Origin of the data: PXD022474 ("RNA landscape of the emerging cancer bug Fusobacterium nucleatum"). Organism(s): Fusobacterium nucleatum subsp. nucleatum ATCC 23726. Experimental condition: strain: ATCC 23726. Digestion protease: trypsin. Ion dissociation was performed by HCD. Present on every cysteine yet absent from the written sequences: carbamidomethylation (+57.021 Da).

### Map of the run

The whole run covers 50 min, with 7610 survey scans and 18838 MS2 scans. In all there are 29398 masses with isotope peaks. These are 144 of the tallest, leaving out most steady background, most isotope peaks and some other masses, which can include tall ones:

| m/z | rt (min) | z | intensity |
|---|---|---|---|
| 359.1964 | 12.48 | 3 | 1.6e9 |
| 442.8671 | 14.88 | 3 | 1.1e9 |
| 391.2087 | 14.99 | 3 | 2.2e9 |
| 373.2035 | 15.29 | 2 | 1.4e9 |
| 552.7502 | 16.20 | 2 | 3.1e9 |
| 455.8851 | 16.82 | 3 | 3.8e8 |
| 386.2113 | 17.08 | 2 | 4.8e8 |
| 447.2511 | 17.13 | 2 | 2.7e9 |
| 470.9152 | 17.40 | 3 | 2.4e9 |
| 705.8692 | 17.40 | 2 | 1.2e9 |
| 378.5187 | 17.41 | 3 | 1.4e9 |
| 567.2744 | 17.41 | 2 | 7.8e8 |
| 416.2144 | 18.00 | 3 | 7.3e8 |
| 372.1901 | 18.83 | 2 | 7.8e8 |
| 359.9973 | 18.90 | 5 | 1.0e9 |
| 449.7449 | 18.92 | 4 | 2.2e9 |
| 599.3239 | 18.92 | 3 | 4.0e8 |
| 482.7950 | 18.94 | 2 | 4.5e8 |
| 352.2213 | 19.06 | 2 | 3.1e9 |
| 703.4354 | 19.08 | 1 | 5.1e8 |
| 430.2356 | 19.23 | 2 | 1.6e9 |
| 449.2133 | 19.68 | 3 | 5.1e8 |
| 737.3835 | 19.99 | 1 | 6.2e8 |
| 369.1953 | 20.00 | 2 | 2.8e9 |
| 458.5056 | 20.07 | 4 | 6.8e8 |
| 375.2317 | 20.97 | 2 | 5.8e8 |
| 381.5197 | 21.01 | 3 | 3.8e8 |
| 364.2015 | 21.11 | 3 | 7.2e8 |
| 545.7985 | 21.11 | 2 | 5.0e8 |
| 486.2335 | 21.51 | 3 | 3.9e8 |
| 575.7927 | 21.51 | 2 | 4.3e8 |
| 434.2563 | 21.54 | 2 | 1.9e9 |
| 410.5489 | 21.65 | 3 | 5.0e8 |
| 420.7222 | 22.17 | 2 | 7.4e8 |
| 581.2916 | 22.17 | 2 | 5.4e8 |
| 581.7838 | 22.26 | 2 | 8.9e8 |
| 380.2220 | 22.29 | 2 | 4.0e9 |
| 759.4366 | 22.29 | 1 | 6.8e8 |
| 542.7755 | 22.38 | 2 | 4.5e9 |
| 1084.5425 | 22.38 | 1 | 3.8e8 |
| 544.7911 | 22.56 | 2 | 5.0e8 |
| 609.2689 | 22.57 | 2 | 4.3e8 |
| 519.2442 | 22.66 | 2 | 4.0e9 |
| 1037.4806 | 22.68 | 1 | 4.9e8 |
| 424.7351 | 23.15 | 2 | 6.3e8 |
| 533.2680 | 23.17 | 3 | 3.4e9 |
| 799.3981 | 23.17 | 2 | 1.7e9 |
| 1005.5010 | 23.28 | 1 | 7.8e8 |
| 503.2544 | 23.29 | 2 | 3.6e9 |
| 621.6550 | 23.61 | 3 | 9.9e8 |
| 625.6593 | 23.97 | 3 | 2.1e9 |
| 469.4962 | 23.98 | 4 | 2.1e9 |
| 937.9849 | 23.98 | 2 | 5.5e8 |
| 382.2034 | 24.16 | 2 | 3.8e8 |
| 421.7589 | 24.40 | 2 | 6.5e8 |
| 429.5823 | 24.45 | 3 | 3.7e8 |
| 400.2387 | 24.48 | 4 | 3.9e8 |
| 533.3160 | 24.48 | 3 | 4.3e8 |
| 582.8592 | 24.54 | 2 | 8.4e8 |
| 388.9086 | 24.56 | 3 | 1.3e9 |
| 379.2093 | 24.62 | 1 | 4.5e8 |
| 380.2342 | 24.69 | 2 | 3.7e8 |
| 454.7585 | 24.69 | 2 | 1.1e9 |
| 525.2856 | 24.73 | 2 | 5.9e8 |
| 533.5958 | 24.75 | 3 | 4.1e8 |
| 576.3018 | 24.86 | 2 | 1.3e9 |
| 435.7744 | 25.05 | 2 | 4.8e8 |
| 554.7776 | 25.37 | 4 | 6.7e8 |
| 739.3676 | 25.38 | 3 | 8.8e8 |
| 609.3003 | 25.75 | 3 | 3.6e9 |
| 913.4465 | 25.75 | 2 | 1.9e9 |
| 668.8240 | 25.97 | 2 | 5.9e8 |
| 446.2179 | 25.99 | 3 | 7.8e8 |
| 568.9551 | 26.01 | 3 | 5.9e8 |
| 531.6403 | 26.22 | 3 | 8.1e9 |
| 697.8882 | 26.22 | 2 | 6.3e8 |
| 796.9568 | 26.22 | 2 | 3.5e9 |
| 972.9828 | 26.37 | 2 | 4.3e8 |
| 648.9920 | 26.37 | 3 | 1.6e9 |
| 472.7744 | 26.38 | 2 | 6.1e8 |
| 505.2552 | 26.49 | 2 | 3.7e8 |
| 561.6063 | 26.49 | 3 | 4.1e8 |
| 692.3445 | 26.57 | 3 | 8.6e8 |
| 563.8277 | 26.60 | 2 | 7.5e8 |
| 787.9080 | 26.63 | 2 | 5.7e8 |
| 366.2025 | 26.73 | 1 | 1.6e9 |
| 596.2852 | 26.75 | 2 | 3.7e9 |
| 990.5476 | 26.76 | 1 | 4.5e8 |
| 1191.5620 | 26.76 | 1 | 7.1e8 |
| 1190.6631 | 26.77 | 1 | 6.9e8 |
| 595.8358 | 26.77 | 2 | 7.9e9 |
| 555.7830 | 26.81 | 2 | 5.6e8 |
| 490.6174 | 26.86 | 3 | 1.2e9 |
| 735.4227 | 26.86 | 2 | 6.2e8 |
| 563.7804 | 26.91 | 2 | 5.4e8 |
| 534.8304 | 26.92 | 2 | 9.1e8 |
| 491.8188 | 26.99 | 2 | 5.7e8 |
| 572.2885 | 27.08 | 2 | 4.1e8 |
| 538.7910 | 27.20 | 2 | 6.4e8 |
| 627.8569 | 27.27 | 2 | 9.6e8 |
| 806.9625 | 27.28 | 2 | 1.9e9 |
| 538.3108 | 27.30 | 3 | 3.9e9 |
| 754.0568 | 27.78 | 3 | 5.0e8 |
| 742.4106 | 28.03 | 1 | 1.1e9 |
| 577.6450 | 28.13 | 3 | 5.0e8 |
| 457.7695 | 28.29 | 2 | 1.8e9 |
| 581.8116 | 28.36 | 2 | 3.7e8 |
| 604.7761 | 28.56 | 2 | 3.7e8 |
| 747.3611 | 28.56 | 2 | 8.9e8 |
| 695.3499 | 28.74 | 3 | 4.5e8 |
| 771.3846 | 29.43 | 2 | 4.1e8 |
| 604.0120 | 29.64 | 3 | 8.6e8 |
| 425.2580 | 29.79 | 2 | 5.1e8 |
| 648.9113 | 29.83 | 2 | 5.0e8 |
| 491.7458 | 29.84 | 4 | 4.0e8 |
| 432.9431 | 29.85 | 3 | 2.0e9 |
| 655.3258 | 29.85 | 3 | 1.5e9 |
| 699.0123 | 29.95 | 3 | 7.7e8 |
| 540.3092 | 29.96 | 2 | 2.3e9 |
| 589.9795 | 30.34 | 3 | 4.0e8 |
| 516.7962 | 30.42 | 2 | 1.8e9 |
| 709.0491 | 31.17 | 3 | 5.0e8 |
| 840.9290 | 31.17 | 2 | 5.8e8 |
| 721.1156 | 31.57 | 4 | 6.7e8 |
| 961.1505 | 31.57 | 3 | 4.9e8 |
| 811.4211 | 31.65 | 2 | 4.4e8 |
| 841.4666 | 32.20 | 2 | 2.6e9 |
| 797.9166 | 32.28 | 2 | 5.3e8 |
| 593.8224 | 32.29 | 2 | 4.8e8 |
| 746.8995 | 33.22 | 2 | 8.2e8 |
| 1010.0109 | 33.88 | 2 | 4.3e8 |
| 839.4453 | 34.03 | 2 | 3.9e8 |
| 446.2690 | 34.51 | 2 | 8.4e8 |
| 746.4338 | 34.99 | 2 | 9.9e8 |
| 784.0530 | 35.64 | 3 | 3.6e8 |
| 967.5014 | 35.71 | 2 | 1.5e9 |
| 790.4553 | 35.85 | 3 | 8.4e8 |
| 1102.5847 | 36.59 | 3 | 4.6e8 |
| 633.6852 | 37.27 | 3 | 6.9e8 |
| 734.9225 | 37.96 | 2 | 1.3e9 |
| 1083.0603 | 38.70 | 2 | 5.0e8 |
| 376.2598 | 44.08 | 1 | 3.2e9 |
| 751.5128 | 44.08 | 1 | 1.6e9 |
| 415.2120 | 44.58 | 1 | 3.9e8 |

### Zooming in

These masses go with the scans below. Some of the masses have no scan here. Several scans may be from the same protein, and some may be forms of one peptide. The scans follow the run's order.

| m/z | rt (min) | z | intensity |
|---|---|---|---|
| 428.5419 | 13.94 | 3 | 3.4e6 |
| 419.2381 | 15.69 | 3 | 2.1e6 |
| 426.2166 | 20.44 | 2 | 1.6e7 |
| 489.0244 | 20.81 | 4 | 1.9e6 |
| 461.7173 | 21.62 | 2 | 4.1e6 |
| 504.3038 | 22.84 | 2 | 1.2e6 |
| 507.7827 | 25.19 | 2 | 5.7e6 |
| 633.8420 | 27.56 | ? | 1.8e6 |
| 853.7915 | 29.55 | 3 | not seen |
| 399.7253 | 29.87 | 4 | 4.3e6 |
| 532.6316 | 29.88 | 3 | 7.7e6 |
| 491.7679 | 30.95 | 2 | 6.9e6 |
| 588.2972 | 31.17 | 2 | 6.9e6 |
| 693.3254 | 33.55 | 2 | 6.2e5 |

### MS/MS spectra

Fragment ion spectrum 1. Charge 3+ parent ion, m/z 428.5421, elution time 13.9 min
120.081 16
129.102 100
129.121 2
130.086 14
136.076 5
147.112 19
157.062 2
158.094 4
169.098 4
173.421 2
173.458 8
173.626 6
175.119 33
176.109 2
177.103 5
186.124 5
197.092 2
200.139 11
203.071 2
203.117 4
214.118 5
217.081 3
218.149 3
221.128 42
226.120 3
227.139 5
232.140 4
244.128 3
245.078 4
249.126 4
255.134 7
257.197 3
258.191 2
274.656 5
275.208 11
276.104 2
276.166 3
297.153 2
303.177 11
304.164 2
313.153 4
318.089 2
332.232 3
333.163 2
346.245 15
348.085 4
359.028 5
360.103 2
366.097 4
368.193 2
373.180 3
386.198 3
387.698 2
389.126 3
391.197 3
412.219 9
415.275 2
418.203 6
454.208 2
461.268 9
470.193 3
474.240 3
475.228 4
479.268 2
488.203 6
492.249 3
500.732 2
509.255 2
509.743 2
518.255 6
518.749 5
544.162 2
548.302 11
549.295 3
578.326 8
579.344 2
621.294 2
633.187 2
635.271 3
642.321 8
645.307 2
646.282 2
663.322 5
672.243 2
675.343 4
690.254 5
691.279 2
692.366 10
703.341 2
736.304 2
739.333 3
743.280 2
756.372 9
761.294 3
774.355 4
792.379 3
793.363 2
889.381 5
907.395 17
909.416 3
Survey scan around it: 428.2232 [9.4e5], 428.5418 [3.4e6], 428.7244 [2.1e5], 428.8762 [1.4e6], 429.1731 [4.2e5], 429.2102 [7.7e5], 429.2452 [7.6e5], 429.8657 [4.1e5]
Peak annotations:
y1 +K	147.11
y2 +K	275.21
y3 +A	346.25
y3++	173.63
y4 +D	461.27
y5 +S	548.30
y5++	274.66
y6 +D	663.32
y7 +E	792.38
y8 +D	907.40
y8++	454.21
y9++ +K	518.26
b2 +TF	249.13
b4 +KD	492.25
b5 +E	621.29
b6 +D	736.30
y1-H2O	129.10
y1-NH3	130.09
y2-H2O	257.20
y7-H2O	774.36
y8-H2O	889.38
y9-H2O++	509.26
y9-NH3++	509.74
b4-H2O	474.24
b4-NH3	475.23
a2	221.13
int(DED)	360.10
int(FKD)	391.20
imm. F	120.08
Ranked matches:
#1 TFKDEDSDAKK (firm, 99%)
Protein: tRNA-specific 2-thiouridylase MnmA 1 (mnmA1, Q8R5X3)

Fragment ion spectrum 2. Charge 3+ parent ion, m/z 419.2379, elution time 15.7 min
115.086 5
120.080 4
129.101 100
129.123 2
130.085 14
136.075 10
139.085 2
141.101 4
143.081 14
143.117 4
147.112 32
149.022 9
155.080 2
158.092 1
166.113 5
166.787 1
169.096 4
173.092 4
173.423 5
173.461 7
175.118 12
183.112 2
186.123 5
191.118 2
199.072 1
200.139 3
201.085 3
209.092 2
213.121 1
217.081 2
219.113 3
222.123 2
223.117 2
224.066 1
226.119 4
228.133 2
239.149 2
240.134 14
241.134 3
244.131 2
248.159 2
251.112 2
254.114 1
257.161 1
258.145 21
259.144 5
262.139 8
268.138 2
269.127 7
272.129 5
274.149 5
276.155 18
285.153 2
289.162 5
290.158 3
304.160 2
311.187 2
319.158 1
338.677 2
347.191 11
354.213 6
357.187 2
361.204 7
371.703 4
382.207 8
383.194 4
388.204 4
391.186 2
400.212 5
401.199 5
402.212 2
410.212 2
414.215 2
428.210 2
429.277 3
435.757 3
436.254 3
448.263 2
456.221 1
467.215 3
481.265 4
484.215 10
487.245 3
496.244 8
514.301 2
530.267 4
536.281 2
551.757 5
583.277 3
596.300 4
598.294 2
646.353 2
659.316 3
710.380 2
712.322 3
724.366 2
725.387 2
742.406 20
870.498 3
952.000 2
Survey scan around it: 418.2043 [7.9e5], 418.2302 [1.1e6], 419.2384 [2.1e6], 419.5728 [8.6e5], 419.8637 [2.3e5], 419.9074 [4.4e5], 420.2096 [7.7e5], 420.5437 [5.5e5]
Peak annotations:
y1 +K	147.11
y2 +D	262.14
y3 +V	361.20
y7	742.41
y7++	371.70
y8 +K	870.50
y8++	435.76
b2 +GK	186.12
b3 +A	257.16
b5 +EK	514.30
y1-H2O	129.10
y1-NH3	130.09
y2-H2O	244.13
y7-NH3	725.39
b2-NH3	169.10
b3-H2O	239.15
b3-NH3	240.13
b3-H2O++	120.08
b8-NH3++	383.19
int(GNI)	285.15
int(PGNI)	382.21
int(PGNIVD)	596.30
y8++ 13C	436.25
Ranked matches:
#1 GKAEKPGNIVDK (firm, 99%)
Protein: tRNA-specific 2-thiouridylase MnmA 1 (mnmA1, Q8R5X3)

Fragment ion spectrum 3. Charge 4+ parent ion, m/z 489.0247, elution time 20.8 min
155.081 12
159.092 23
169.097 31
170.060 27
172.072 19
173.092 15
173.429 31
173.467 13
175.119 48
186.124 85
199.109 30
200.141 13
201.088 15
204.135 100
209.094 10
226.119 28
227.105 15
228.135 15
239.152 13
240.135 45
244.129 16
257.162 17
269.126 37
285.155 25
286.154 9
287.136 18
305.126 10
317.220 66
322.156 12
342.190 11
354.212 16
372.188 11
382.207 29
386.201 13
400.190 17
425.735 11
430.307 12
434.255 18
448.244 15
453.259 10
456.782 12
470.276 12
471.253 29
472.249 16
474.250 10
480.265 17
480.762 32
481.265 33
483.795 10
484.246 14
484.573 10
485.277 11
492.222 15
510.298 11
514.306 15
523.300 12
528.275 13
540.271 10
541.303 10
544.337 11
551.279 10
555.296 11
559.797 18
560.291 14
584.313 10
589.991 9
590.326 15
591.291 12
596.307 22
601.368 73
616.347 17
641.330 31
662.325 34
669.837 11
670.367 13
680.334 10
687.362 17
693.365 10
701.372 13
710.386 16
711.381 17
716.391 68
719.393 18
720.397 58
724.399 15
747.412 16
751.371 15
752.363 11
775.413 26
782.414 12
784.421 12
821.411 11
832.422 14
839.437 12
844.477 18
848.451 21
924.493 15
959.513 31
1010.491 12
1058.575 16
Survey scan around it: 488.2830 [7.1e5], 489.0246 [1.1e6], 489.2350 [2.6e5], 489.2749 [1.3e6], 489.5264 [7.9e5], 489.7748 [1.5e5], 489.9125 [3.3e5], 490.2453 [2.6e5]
Relative to scan 2, this peptide measures about 697.38 Da heavier. The peaks in common include scan 2's b2, b3 and b5. Moved by the same mass, divided by the ion's charge: that scan's y1 to 844.48 (y8 here), y2 to 959.51 (y9 here), y3 to 1058.58 (y10 here), y7++ to 720.40 (y14++ here).
Peak annotations:
y2 +GK	204.14
y3 +L	317.22
y4 +I	430.31
y5 +N	544.34
y6 +G	601.37
y7 +N(+0.98)	716.39
y8 +K	844.48
y9 +D	959.51
y9++	480.27
y10 +V	1058.58
y13+++ +GNI	448.24
y14++ +P	720.40
y15+++ +K	523.30
y17+++ +AE	589.99
b2 +GK	186.12
b3 +A	257.16
b4 +E	386.20
b5 +K	514.31
b8 +PGN	782.41
b11++ +IVD	555.30
y9-H2O++	471.25
y14-H2O++	711.38
b2-NH3	169.10
b3-H2O	239.15
b3-NH3	240.14
int(PGN)	269.13
int(GNI)	285.16
int(PGNI)	382.21
int(PGNIVD)	596.31
y17+++ 13C	590.33
Ranked matches:
#1 GKAEKPGNIVDKN(+0.98)GNILGK (firm, 99%)
Protein: tRNA-specific 2-thiouridylase MnmA 1 (mnmA1, Q8R5X3)

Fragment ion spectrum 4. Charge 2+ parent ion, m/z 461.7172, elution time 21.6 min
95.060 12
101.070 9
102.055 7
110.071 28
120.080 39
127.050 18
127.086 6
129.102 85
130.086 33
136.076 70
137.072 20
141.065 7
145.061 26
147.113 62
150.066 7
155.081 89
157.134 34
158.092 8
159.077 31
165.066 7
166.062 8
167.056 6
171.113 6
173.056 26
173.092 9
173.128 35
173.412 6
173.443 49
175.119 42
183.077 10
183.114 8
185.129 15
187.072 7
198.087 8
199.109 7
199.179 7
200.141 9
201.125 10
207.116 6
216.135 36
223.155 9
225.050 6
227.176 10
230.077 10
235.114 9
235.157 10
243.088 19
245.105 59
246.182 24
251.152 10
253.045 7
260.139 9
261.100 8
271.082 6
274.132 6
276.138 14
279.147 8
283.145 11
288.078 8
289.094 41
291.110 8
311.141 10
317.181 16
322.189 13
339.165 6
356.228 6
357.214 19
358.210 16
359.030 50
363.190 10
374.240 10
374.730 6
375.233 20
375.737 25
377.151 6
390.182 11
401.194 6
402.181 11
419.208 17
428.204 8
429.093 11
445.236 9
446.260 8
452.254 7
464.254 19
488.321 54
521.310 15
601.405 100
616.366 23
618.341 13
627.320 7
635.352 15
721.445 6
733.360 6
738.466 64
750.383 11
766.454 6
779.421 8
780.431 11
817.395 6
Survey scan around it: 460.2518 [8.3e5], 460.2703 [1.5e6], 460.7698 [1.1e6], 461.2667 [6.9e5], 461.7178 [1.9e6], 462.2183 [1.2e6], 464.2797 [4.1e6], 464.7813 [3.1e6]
Peak annotations:
y1 +K	147.11
y2 +V	246.18
y3 +Q	374.24
y4 +F	521.31
y5 +N	635.35
y6 +D	750.38
b2 +DG	173.06
y1-H2O	129.10
y1-NH3	130.09
y3-H2O	356.23
y3-NH3	357.21
y6-NH3	733.36
a2	145.06
imm. Q	101.07
imm. F	120.08
Ranked matches:
#1 DGDNFQVK (firm, 99%)
Protein: tRNA-specific 2-thiouridylase MnmA 1 (mnmA1, Q8R5X3)

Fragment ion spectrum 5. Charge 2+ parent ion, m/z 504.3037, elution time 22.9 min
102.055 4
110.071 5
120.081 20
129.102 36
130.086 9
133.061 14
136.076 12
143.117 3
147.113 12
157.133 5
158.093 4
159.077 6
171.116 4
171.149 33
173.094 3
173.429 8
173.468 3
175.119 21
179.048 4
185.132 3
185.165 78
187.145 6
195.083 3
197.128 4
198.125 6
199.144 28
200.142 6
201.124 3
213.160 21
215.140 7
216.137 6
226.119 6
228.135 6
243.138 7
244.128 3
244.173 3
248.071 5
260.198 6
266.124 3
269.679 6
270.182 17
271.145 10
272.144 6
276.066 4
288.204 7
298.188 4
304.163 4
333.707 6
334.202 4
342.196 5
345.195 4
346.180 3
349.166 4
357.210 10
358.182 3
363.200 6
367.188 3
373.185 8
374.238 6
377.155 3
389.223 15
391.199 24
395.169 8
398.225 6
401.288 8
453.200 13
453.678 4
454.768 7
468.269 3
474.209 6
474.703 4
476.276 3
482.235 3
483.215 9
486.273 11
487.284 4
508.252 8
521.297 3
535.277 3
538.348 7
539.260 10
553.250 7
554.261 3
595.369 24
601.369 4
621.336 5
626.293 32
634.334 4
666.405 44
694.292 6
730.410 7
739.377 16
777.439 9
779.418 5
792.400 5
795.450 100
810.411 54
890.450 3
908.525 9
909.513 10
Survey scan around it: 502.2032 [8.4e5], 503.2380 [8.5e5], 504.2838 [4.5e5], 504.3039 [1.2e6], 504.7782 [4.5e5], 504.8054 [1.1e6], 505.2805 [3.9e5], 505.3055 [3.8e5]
Peak annotations:
y1 +R	175.12
y2 +L	288.20
y3 +I	401.29
y4 +H	538.35
y4++	269.68
y5 +G	595.37
y5++	298.19
y6 +A	666.41
y6++	333.71
y7 +E	795.45
y7++	398.23
y8 +I	908.53
y8++	454.77
b2 +VI	213.16
b6++	304.16
y1-NH3	158.09
y7-H2O	777.44
y7-H2O++	389.22
a2	185.17
int(AGH)	266.12
int(EAGH)	395.17
imm. E	102.06
imm. H	110.07
Ranked matches:
#1 VIEAGHILR (firm, 99%)
Protein: Phosphate acetyltransferase (pta, D5RD20)
Probably mixed in: VVALSGGYSR, 2+, precursor 504.78. Ions: b2 199.14, b3 270.18, y4 482.24, y5 539.26, y6 626.29, y7 739.38, y8 810.41

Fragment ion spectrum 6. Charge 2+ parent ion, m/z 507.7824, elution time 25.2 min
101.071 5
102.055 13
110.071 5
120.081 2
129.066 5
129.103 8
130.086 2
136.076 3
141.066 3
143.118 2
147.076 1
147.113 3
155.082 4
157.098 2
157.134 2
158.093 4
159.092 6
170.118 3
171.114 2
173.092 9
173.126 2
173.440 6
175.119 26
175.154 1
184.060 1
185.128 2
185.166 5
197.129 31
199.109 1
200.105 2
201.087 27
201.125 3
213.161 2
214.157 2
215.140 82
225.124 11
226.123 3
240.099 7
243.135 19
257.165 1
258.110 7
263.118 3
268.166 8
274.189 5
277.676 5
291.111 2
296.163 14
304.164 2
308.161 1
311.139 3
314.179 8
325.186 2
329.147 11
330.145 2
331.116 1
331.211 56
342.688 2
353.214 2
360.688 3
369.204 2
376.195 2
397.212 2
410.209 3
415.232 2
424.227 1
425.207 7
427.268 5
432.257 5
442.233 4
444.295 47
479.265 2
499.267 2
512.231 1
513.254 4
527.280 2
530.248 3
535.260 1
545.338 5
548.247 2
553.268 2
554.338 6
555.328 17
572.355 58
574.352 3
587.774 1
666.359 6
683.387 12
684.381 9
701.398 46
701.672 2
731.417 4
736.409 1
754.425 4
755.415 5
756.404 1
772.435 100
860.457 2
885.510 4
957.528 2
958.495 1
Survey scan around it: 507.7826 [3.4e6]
Peak annotations:
y1 +R	175.12
y2 +V	274.19
y3 +G	331.21
y4 +L	444.30
y5 +Q	572.36
y6 +E	701.40
y7 +A	772.44
b2 +EL	243.14
y1-NH3	158.09
y2-NH3	257.17
y4-NH3	427.27
y5-NH3	555.33
y6-H2O	683.39
y6-NH3++	342.69
y7-H2O	754.43
y7-NH3	755.42
b2-H2O	225.12
b3-H2O	296.16
b4-H2O	425.21
b5-H2O	553.27
a1	102.06
a2	215.14
parent-NH3++	499.27
int(GV-CO)	129.10
int(LG-CO)	143.12
int(GV)	157.10
int(LA-CO)	157.13
int(LG)	171.11
int(AE-CO)	173.09
int(LA)	185.13
int(AE)	201.09
int(EQ-H2O)	240.10
int(EQ)	258.11
int(AEQ-H2O)	311.14
int(AEQ)	329.15
int(LAEQ)	442.23
imm. Q	101.07
Ranked matches:
#1 ELAEQLGVR (firm, 99%)
Protein: tRNA-specific 2-thiouridylase MnmA 1 (mnmA1, Q8R5X3)

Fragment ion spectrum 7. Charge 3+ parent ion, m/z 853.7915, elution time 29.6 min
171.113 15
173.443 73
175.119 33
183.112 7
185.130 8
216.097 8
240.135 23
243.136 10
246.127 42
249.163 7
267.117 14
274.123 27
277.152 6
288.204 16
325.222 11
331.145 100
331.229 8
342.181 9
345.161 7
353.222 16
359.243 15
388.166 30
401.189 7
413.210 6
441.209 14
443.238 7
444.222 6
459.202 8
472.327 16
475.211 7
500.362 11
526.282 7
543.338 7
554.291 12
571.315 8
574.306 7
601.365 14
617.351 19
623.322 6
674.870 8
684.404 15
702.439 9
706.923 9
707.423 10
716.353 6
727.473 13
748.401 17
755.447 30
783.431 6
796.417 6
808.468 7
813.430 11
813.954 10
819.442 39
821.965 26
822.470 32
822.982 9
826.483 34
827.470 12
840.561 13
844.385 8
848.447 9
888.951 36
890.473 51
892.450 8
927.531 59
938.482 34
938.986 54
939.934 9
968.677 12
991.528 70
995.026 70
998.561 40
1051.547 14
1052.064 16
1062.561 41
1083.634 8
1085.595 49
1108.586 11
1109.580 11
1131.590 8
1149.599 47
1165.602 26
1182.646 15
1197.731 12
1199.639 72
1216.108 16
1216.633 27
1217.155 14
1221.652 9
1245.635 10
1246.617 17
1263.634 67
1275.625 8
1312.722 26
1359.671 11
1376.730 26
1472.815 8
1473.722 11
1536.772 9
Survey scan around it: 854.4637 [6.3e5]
Peak annotations:
y1 +R	175.12
y10++	617.35
y11++ +D	674.87
y13++ +NE	796.42
y15++ +GQ	888.95
y16++ +V	938.48
y17++ +I	995.03
y18++ +I	1051.55
y19++ +N	1108.59
y20++ +N	1165.60
y21++ +T	1216.11
b5	571.32
b6 +I	684.40
b4-NH3	441.21
b5-NH3	554.29
b8-H2O	822.47
y16++ 13C	938.99
Ranked matches:
#1 KTNNIIVGQNEDLFRDELIATR (firm, 99%)
Protein: tRNA-specific 2-thiouridylase MnmA 1 (mnmA1, Q8R5X3)
Probably mixed in: AVCLNSATAAM(+15.99)ELALR, 2+, precursor 853.93. Ions: b2 171.11, y2 288.20, b3 331.15, y3 359.24, y4 472.33, y5 601.37, y6 748.40, y7 819.44, y8 890.47, y9 991.53, y10 1062.56, y11 1149.60, y12 1263.63

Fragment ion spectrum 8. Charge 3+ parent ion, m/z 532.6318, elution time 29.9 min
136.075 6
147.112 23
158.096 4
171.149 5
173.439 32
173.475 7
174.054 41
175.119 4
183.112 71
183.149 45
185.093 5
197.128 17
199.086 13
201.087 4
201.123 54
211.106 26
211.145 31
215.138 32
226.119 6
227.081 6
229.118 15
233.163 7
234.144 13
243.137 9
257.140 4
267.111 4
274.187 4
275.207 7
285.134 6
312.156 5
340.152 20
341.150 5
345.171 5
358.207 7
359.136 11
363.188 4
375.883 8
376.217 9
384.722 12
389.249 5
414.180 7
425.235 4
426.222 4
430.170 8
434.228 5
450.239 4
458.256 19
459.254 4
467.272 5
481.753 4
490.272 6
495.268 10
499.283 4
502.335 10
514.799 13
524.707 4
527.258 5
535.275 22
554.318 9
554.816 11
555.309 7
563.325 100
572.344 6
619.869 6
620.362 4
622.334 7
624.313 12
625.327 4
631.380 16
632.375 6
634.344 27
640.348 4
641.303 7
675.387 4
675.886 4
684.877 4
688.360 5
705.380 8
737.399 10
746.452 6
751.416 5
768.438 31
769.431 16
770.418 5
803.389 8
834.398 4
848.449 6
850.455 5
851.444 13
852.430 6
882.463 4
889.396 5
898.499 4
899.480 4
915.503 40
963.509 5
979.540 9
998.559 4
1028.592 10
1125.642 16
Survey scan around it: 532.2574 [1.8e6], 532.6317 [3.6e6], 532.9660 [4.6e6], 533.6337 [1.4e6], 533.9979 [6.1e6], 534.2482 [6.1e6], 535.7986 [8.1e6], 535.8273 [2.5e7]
Peak annotations:
y1 +K	147.11
y2 +K	275.21
y3 +N	389.25
y4 +L	502.34
y5 +E	631.38
y6 +H	768.44
y6++	384.72
y7 +F	915.50
y7++	458.26
y8 +L	1028.59
y8++	514.80
y9 +P	1125.64
y9++	563.33
y10++ +I	619.87
b2 +EV	229.12
y6-NH3	751.42
y9-H2O++	554.32
y9-NH3++	554.82
y11-H2O++	675.39
b2-H2O	211.11
b3-H2O	340.15
a2	201.12
int(FHE)	414.18
int(LFHE)	527.26
int(PLFHE)	624.31
int(PLFHEL)	737.40
y11-H2O++ 13C	675.89
Ranked matches:
#1 EVEIPLFHELNKK (firm, 99%)
Protein: 4-phosphoerythronate dehydrogenase (pdxB, D5RE86)

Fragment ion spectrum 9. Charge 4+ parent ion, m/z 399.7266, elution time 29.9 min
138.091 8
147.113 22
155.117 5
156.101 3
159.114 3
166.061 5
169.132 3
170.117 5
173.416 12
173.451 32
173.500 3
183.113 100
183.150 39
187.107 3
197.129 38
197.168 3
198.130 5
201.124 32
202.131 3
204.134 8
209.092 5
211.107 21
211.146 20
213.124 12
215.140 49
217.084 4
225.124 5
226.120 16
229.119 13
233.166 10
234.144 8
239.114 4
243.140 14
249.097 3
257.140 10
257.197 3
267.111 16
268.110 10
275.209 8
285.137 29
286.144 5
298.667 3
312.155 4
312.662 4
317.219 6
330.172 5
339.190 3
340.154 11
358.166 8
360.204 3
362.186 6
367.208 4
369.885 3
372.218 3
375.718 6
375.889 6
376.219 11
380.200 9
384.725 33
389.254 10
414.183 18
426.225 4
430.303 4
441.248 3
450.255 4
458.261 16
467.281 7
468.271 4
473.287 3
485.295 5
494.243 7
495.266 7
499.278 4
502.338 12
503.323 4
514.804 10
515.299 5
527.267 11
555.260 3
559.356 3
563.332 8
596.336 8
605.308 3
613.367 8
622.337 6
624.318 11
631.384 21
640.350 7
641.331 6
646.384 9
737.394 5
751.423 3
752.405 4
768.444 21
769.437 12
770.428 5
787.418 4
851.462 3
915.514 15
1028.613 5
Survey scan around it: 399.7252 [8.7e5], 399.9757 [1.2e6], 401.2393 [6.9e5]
Same neutral mass as scan 8, at another charge and at about the same time. Recurring here: scan 8's y4, y5, y6, y6++, y7, y7++, y8++ and y9++.
Peak annotations:
y1 +K	147.11
y2 +K	275.21
y3 +N	389.25
y4 +L	502.34
y5 +E	631.38
y6 +H	768.44
y6++	384.73
y7 +F	915.51
y7++	458.26
y8++ +L	514.80
y9++ +P	563.33
y9+++	375.89
b2 +EV	229.12
b3 +E	358.17
y5-H2O	613.37
y6-NH3	751.42
y6-H2O++	375.72
b2-H2O	211.11
b3-H2O	340.15
a2	201.12
a3	330.17
int(HEL-H2O)	362.19
int(HEL)	380.20
int(FHE)	414.18
int(HELN)	494.24
int(LFHE)	527.27
int(PLFHE)	624.32
Ranked matches:
#1 EVEIPLFHELNKK (firm, 99%)
Protein: 4-phosphoerythronate dehydrogenase (pdxB, D5RE86)

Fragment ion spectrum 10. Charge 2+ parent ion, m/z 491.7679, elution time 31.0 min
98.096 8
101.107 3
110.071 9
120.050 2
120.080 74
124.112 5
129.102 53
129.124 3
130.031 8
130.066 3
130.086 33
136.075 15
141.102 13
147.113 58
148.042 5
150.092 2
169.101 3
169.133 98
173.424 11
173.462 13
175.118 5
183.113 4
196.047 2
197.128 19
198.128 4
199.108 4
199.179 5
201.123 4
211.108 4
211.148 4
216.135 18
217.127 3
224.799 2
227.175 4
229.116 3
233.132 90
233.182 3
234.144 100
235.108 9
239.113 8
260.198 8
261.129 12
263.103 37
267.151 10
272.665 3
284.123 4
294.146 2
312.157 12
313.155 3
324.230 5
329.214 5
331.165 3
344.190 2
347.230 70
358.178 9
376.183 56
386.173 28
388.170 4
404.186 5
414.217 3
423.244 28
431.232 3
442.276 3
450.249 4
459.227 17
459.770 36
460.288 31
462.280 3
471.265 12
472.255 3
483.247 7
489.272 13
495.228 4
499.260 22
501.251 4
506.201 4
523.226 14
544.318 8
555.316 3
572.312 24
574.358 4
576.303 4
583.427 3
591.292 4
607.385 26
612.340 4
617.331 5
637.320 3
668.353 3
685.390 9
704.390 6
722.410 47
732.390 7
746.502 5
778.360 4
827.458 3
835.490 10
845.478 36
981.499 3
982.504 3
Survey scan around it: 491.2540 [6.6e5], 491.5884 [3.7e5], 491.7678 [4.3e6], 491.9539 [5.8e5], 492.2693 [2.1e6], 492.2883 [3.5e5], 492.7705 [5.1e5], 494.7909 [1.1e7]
Peak annotations:
y1 +K	147.11
y2 +S	234.14
y3 +L	347.23
y5 +FI	607.39
y6 +D	722.41
y7 +L	835.49
b2 +M(+15.99)L	261.13
b4 +DF	523.23
y1-H2O	129.10
y1-NH3	130.09
y2-H2O	216.14
y3-H2O	329.21
y6-H2O	704.39
b2-CH4SO	197.13
b3-CH4SO	312.16
b4-CH4SO	459.23
b5-CH4SO	572.31
b6-CH4SO	685.39
a2	233.13
a4	495.23
parent-CH4SO++	459.77
parent-NH3++	483.25
int(LDFI)	489.27
imm. K	101.11
imm. F	120.08
Ranked matches:
#1 M(+15.99)LDFILSK (firm, 99%)
Protein: tRNA-specific 2-thiouridylase MnmA 1 (mnmA1, Q8R5X3)

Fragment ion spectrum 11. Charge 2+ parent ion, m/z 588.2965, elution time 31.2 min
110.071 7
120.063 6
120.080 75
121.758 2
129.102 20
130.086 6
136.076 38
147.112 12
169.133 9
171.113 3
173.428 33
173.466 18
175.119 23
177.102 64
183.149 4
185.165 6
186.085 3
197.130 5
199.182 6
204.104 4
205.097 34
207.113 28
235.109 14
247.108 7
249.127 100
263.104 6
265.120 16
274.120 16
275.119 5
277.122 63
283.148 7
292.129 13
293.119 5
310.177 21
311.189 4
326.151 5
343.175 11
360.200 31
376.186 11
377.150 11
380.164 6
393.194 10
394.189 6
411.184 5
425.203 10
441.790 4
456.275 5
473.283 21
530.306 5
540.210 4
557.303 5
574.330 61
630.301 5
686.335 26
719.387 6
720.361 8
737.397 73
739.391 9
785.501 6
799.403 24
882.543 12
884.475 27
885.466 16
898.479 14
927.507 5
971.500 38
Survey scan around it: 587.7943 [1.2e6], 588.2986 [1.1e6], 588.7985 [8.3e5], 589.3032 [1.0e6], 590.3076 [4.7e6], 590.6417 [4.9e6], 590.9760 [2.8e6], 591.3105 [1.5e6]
Peak annotations:
y1 +R	175.12
y3 +GQ	360.20
y4 +I	473.28
y5 +T	574.33
y6 +Y	737.40
y7 +F	884.48
y8 +S	971.50
b2 +GF	205.10
b3 +S	292.13
y3-NH3	343.18
y5-NH3	557.30
y6-H2O	719.39
y6-NH3	720.36
b3-H2O	274.12
a2	177.10
int(IG)	171.11
int(FS-CO)	207.11
int(FS)	235.11
int(YT-H2O)	247.11
int(YT)	265.12
imm. F	120.08
imm. Y	136.08
Ranked matches:
#1 GFSFYTIGQR (firm, 99%)
Protein: tRNA-specific 2-thiouridylase MnmA 1 (mnmA1, Q8R5X3)

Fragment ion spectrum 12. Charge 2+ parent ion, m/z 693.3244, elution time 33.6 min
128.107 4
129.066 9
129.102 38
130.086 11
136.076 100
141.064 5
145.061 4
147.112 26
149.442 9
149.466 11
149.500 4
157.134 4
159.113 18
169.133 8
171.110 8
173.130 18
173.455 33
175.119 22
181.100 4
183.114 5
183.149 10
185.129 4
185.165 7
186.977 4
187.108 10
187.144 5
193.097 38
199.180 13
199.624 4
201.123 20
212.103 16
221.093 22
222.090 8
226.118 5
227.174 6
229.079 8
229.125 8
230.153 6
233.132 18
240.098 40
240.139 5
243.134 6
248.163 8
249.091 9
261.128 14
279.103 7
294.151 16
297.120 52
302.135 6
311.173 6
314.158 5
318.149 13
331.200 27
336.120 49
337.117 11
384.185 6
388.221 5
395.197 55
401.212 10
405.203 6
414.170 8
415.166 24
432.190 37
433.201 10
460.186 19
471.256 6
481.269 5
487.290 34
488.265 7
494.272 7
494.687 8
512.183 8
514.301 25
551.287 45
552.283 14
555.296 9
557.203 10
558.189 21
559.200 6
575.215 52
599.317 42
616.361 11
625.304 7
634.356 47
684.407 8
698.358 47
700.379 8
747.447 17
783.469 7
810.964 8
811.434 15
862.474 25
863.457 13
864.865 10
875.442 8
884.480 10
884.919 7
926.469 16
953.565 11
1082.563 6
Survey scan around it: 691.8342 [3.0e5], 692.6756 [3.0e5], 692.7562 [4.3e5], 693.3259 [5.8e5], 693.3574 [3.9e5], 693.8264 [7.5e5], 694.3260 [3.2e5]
Peak annotations:
y1 +K	147.11
y2 +M(+15.99)	294.15
y3 +T	395.20
y4 +V	494.27
y5 +G	551.29
y6 +F	698.36
y7 +I	811.43
y8 +D	926.47
b2 +(-17.03)-QQ	240.10
b3 +G	297.12
b4 +Y	460.19
b5 +D	575.22
y1-H2O	129.10
y1-NH3	130.09
y2-CH4SO	230.15
y3-CH4SO	331.20
y5-CH4SO	487.29
y6-CH4SO	634.36
y7-CH4SO	747.45
y8-CH4SO	862.47
y10-CH4SO	1082.56
b2-H2O	222.09
b5-H2O	557.20
b5-NH3	558.19
a2	212.10
a4	432.19
int(GYD)	336.12
imm. Y	136.08
Ranked matches:
#1 (-17.03)-QQGYDIFGVTM(+15.99)K (firm, 99%)
Protein: tRNA-specific 2-thiouridylase MnmA 1 (mnmA1, Q8R5X3)

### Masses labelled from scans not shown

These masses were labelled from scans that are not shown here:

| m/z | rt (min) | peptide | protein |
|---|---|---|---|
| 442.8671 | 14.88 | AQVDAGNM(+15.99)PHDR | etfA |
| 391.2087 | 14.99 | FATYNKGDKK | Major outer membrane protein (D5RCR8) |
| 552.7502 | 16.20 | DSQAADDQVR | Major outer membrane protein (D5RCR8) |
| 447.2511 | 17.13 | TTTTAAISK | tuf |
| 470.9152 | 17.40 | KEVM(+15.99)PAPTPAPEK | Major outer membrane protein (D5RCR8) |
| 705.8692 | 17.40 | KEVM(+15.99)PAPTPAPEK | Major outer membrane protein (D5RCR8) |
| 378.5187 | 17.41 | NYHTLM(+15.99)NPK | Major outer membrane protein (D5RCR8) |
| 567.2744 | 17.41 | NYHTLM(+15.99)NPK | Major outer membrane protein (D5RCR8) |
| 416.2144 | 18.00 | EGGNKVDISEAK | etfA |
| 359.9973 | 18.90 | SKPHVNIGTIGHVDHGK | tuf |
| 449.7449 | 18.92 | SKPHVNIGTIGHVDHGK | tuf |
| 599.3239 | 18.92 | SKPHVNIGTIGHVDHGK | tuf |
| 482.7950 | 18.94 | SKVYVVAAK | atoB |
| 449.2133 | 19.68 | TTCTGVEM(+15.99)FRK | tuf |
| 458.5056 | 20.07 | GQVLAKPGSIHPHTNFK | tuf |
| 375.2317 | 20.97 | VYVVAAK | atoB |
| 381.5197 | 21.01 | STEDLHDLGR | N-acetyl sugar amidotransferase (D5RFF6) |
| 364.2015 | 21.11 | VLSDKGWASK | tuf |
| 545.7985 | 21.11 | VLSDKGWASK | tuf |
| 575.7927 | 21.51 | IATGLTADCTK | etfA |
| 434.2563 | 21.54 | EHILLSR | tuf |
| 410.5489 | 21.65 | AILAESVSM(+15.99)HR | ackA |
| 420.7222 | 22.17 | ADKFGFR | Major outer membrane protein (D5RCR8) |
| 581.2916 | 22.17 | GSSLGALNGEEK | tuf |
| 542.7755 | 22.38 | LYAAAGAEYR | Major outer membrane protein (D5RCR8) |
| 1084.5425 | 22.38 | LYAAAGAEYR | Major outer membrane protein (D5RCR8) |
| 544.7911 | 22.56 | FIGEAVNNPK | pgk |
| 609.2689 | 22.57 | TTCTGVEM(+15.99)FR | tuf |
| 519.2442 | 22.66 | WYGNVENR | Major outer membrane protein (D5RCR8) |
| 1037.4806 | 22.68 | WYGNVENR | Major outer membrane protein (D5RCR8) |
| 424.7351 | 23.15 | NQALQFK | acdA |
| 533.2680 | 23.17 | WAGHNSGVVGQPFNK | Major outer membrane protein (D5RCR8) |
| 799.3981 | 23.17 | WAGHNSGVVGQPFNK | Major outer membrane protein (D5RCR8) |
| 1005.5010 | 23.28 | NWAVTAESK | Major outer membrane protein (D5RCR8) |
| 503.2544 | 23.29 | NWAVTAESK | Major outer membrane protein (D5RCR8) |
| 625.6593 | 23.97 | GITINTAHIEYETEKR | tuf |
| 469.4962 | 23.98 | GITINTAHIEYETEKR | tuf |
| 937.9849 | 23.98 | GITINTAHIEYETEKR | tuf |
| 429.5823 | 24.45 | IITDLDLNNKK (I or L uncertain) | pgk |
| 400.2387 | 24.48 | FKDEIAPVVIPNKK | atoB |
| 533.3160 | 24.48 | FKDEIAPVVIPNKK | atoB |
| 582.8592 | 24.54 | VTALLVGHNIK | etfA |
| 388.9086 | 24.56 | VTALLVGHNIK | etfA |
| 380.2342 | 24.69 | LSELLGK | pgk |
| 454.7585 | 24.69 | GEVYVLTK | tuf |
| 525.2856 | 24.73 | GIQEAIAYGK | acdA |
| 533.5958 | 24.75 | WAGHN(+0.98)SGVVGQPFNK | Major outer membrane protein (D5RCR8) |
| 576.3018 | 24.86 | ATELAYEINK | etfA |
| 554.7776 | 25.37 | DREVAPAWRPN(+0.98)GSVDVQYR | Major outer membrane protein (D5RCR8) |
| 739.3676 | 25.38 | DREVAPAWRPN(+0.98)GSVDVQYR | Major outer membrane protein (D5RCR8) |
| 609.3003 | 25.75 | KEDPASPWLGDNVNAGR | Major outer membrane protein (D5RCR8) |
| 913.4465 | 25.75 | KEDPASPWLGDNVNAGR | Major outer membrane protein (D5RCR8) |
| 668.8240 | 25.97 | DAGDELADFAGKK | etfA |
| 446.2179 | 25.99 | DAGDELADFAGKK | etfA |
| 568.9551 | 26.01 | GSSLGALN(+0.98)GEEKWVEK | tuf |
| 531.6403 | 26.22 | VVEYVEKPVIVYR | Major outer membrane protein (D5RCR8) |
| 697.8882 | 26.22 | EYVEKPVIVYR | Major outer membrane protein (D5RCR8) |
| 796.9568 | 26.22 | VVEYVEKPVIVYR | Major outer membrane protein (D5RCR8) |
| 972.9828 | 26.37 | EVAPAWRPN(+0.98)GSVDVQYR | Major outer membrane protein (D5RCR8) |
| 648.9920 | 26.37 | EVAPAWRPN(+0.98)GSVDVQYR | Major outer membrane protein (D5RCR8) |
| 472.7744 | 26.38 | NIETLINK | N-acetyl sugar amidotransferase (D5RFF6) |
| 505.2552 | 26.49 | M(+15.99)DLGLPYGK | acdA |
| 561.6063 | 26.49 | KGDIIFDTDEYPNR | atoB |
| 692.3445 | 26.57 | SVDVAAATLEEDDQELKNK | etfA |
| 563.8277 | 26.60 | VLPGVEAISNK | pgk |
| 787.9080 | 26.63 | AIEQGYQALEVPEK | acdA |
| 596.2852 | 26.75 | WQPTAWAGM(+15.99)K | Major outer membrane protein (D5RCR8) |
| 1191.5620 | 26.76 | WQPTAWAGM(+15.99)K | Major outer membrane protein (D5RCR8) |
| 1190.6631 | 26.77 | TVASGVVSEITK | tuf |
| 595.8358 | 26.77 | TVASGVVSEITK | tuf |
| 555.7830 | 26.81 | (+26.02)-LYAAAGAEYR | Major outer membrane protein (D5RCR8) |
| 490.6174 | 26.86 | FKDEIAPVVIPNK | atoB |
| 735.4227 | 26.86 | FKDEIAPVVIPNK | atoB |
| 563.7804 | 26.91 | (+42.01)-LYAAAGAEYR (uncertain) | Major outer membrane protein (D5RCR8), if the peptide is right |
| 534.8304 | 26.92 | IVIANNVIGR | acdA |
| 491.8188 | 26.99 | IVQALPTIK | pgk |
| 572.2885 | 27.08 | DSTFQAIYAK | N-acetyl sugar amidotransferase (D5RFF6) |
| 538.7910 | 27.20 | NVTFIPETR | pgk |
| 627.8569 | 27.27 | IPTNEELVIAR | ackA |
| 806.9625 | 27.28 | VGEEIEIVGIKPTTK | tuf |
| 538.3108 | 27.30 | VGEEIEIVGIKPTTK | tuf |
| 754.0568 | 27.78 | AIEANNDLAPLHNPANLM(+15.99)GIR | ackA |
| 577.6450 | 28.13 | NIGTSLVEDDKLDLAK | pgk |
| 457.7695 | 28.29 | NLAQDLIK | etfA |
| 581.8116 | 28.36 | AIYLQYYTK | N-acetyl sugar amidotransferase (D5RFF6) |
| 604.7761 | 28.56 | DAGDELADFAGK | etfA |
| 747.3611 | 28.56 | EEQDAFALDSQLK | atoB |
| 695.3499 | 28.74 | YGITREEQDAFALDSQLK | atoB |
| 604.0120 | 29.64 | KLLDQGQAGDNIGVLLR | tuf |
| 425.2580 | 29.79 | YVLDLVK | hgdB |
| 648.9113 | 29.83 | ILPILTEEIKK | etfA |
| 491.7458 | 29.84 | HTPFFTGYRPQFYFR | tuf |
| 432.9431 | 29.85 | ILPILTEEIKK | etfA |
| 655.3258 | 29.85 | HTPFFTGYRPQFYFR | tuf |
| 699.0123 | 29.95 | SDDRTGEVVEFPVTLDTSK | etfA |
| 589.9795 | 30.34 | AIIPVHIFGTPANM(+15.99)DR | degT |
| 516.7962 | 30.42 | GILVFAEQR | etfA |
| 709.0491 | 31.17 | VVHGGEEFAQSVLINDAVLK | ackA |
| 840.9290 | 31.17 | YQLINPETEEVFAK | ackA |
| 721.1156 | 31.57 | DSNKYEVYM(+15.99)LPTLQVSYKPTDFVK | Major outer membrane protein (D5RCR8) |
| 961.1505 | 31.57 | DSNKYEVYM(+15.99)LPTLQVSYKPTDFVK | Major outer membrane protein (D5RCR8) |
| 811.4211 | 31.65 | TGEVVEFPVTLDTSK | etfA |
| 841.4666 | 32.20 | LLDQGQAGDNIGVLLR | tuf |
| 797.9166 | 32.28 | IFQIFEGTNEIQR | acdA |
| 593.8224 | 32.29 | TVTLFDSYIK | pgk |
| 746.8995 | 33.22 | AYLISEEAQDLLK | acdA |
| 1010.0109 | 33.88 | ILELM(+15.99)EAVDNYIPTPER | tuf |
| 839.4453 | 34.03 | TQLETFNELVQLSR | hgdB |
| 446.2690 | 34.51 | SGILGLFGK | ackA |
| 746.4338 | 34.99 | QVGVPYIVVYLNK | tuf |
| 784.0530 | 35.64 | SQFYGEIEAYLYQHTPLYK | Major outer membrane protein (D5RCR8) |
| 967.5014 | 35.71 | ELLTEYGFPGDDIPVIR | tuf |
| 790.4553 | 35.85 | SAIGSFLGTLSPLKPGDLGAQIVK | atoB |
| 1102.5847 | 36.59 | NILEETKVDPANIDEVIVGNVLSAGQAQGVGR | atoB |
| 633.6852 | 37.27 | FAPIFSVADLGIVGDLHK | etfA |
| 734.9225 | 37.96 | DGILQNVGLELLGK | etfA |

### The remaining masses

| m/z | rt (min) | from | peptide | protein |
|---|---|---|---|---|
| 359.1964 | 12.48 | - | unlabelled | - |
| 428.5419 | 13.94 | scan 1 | TFKDEDSDAKK | mnmA1 |
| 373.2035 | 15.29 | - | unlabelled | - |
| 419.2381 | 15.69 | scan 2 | GKAEKPGNIVDK | mnmA1 |
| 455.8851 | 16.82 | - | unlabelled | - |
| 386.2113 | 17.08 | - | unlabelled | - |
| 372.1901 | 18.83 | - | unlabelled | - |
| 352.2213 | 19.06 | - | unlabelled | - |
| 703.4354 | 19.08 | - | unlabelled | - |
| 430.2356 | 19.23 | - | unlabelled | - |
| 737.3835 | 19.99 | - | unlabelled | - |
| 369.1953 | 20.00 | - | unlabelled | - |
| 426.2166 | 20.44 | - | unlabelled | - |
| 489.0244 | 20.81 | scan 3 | GKAEKPGNIVDKN(+0.98)GNILGK | mnmA1 |
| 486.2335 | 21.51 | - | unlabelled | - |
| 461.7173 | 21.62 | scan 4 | DGDNFQVK | mnmA1 |
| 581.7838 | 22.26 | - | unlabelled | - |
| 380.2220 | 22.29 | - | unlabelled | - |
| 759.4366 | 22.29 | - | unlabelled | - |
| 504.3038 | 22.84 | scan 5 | VIEAGHILR | pta |
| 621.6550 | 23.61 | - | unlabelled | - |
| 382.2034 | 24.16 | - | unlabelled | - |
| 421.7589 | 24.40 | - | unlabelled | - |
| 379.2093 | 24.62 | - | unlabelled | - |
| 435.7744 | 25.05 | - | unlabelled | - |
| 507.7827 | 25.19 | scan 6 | ELAEQLGVR | mnmA1 |
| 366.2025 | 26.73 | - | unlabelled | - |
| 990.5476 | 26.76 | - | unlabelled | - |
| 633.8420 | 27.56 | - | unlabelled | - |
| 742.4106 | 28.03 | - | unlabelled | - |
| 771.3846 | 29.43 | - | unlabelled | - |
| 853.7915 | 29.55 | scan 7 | KTNNIIVGQNEDLFRDELIATR | mnmA1 |
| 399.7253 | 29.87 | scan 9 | EVEIPLFHELNKK | pdxB |
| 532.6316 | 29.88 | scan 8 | EVEIPLFHELNKK | pdxB |
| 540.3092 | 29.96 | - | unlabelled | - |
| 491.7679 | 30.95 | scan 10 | M(+15.99)LDFILSK | mnmA1 |
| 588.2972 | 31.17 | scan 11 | GFSFYTIGQR | mnmA1 |
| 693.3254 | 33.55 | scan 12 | (-17.03)-QQGYDIFGVTM(+15.99)K | mnmA1 |
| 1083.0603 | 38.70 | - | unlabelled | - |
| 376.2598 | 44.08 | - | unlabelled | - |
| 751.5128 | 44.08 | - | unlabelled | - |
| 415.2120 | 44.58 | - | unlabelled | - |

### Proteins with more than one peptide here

- Scans 1, 2, 3, 4, 6, 7, 10, 11 and 12: 9 peptides of tRNA-specific 2-thiouridylase MnmA 1 (mnmA1, Q8R5X3). These scans cover residues 45-67, 118-125, 182-190, 218-236, 239-248, 267-288 and 323-330 of its 362 residues.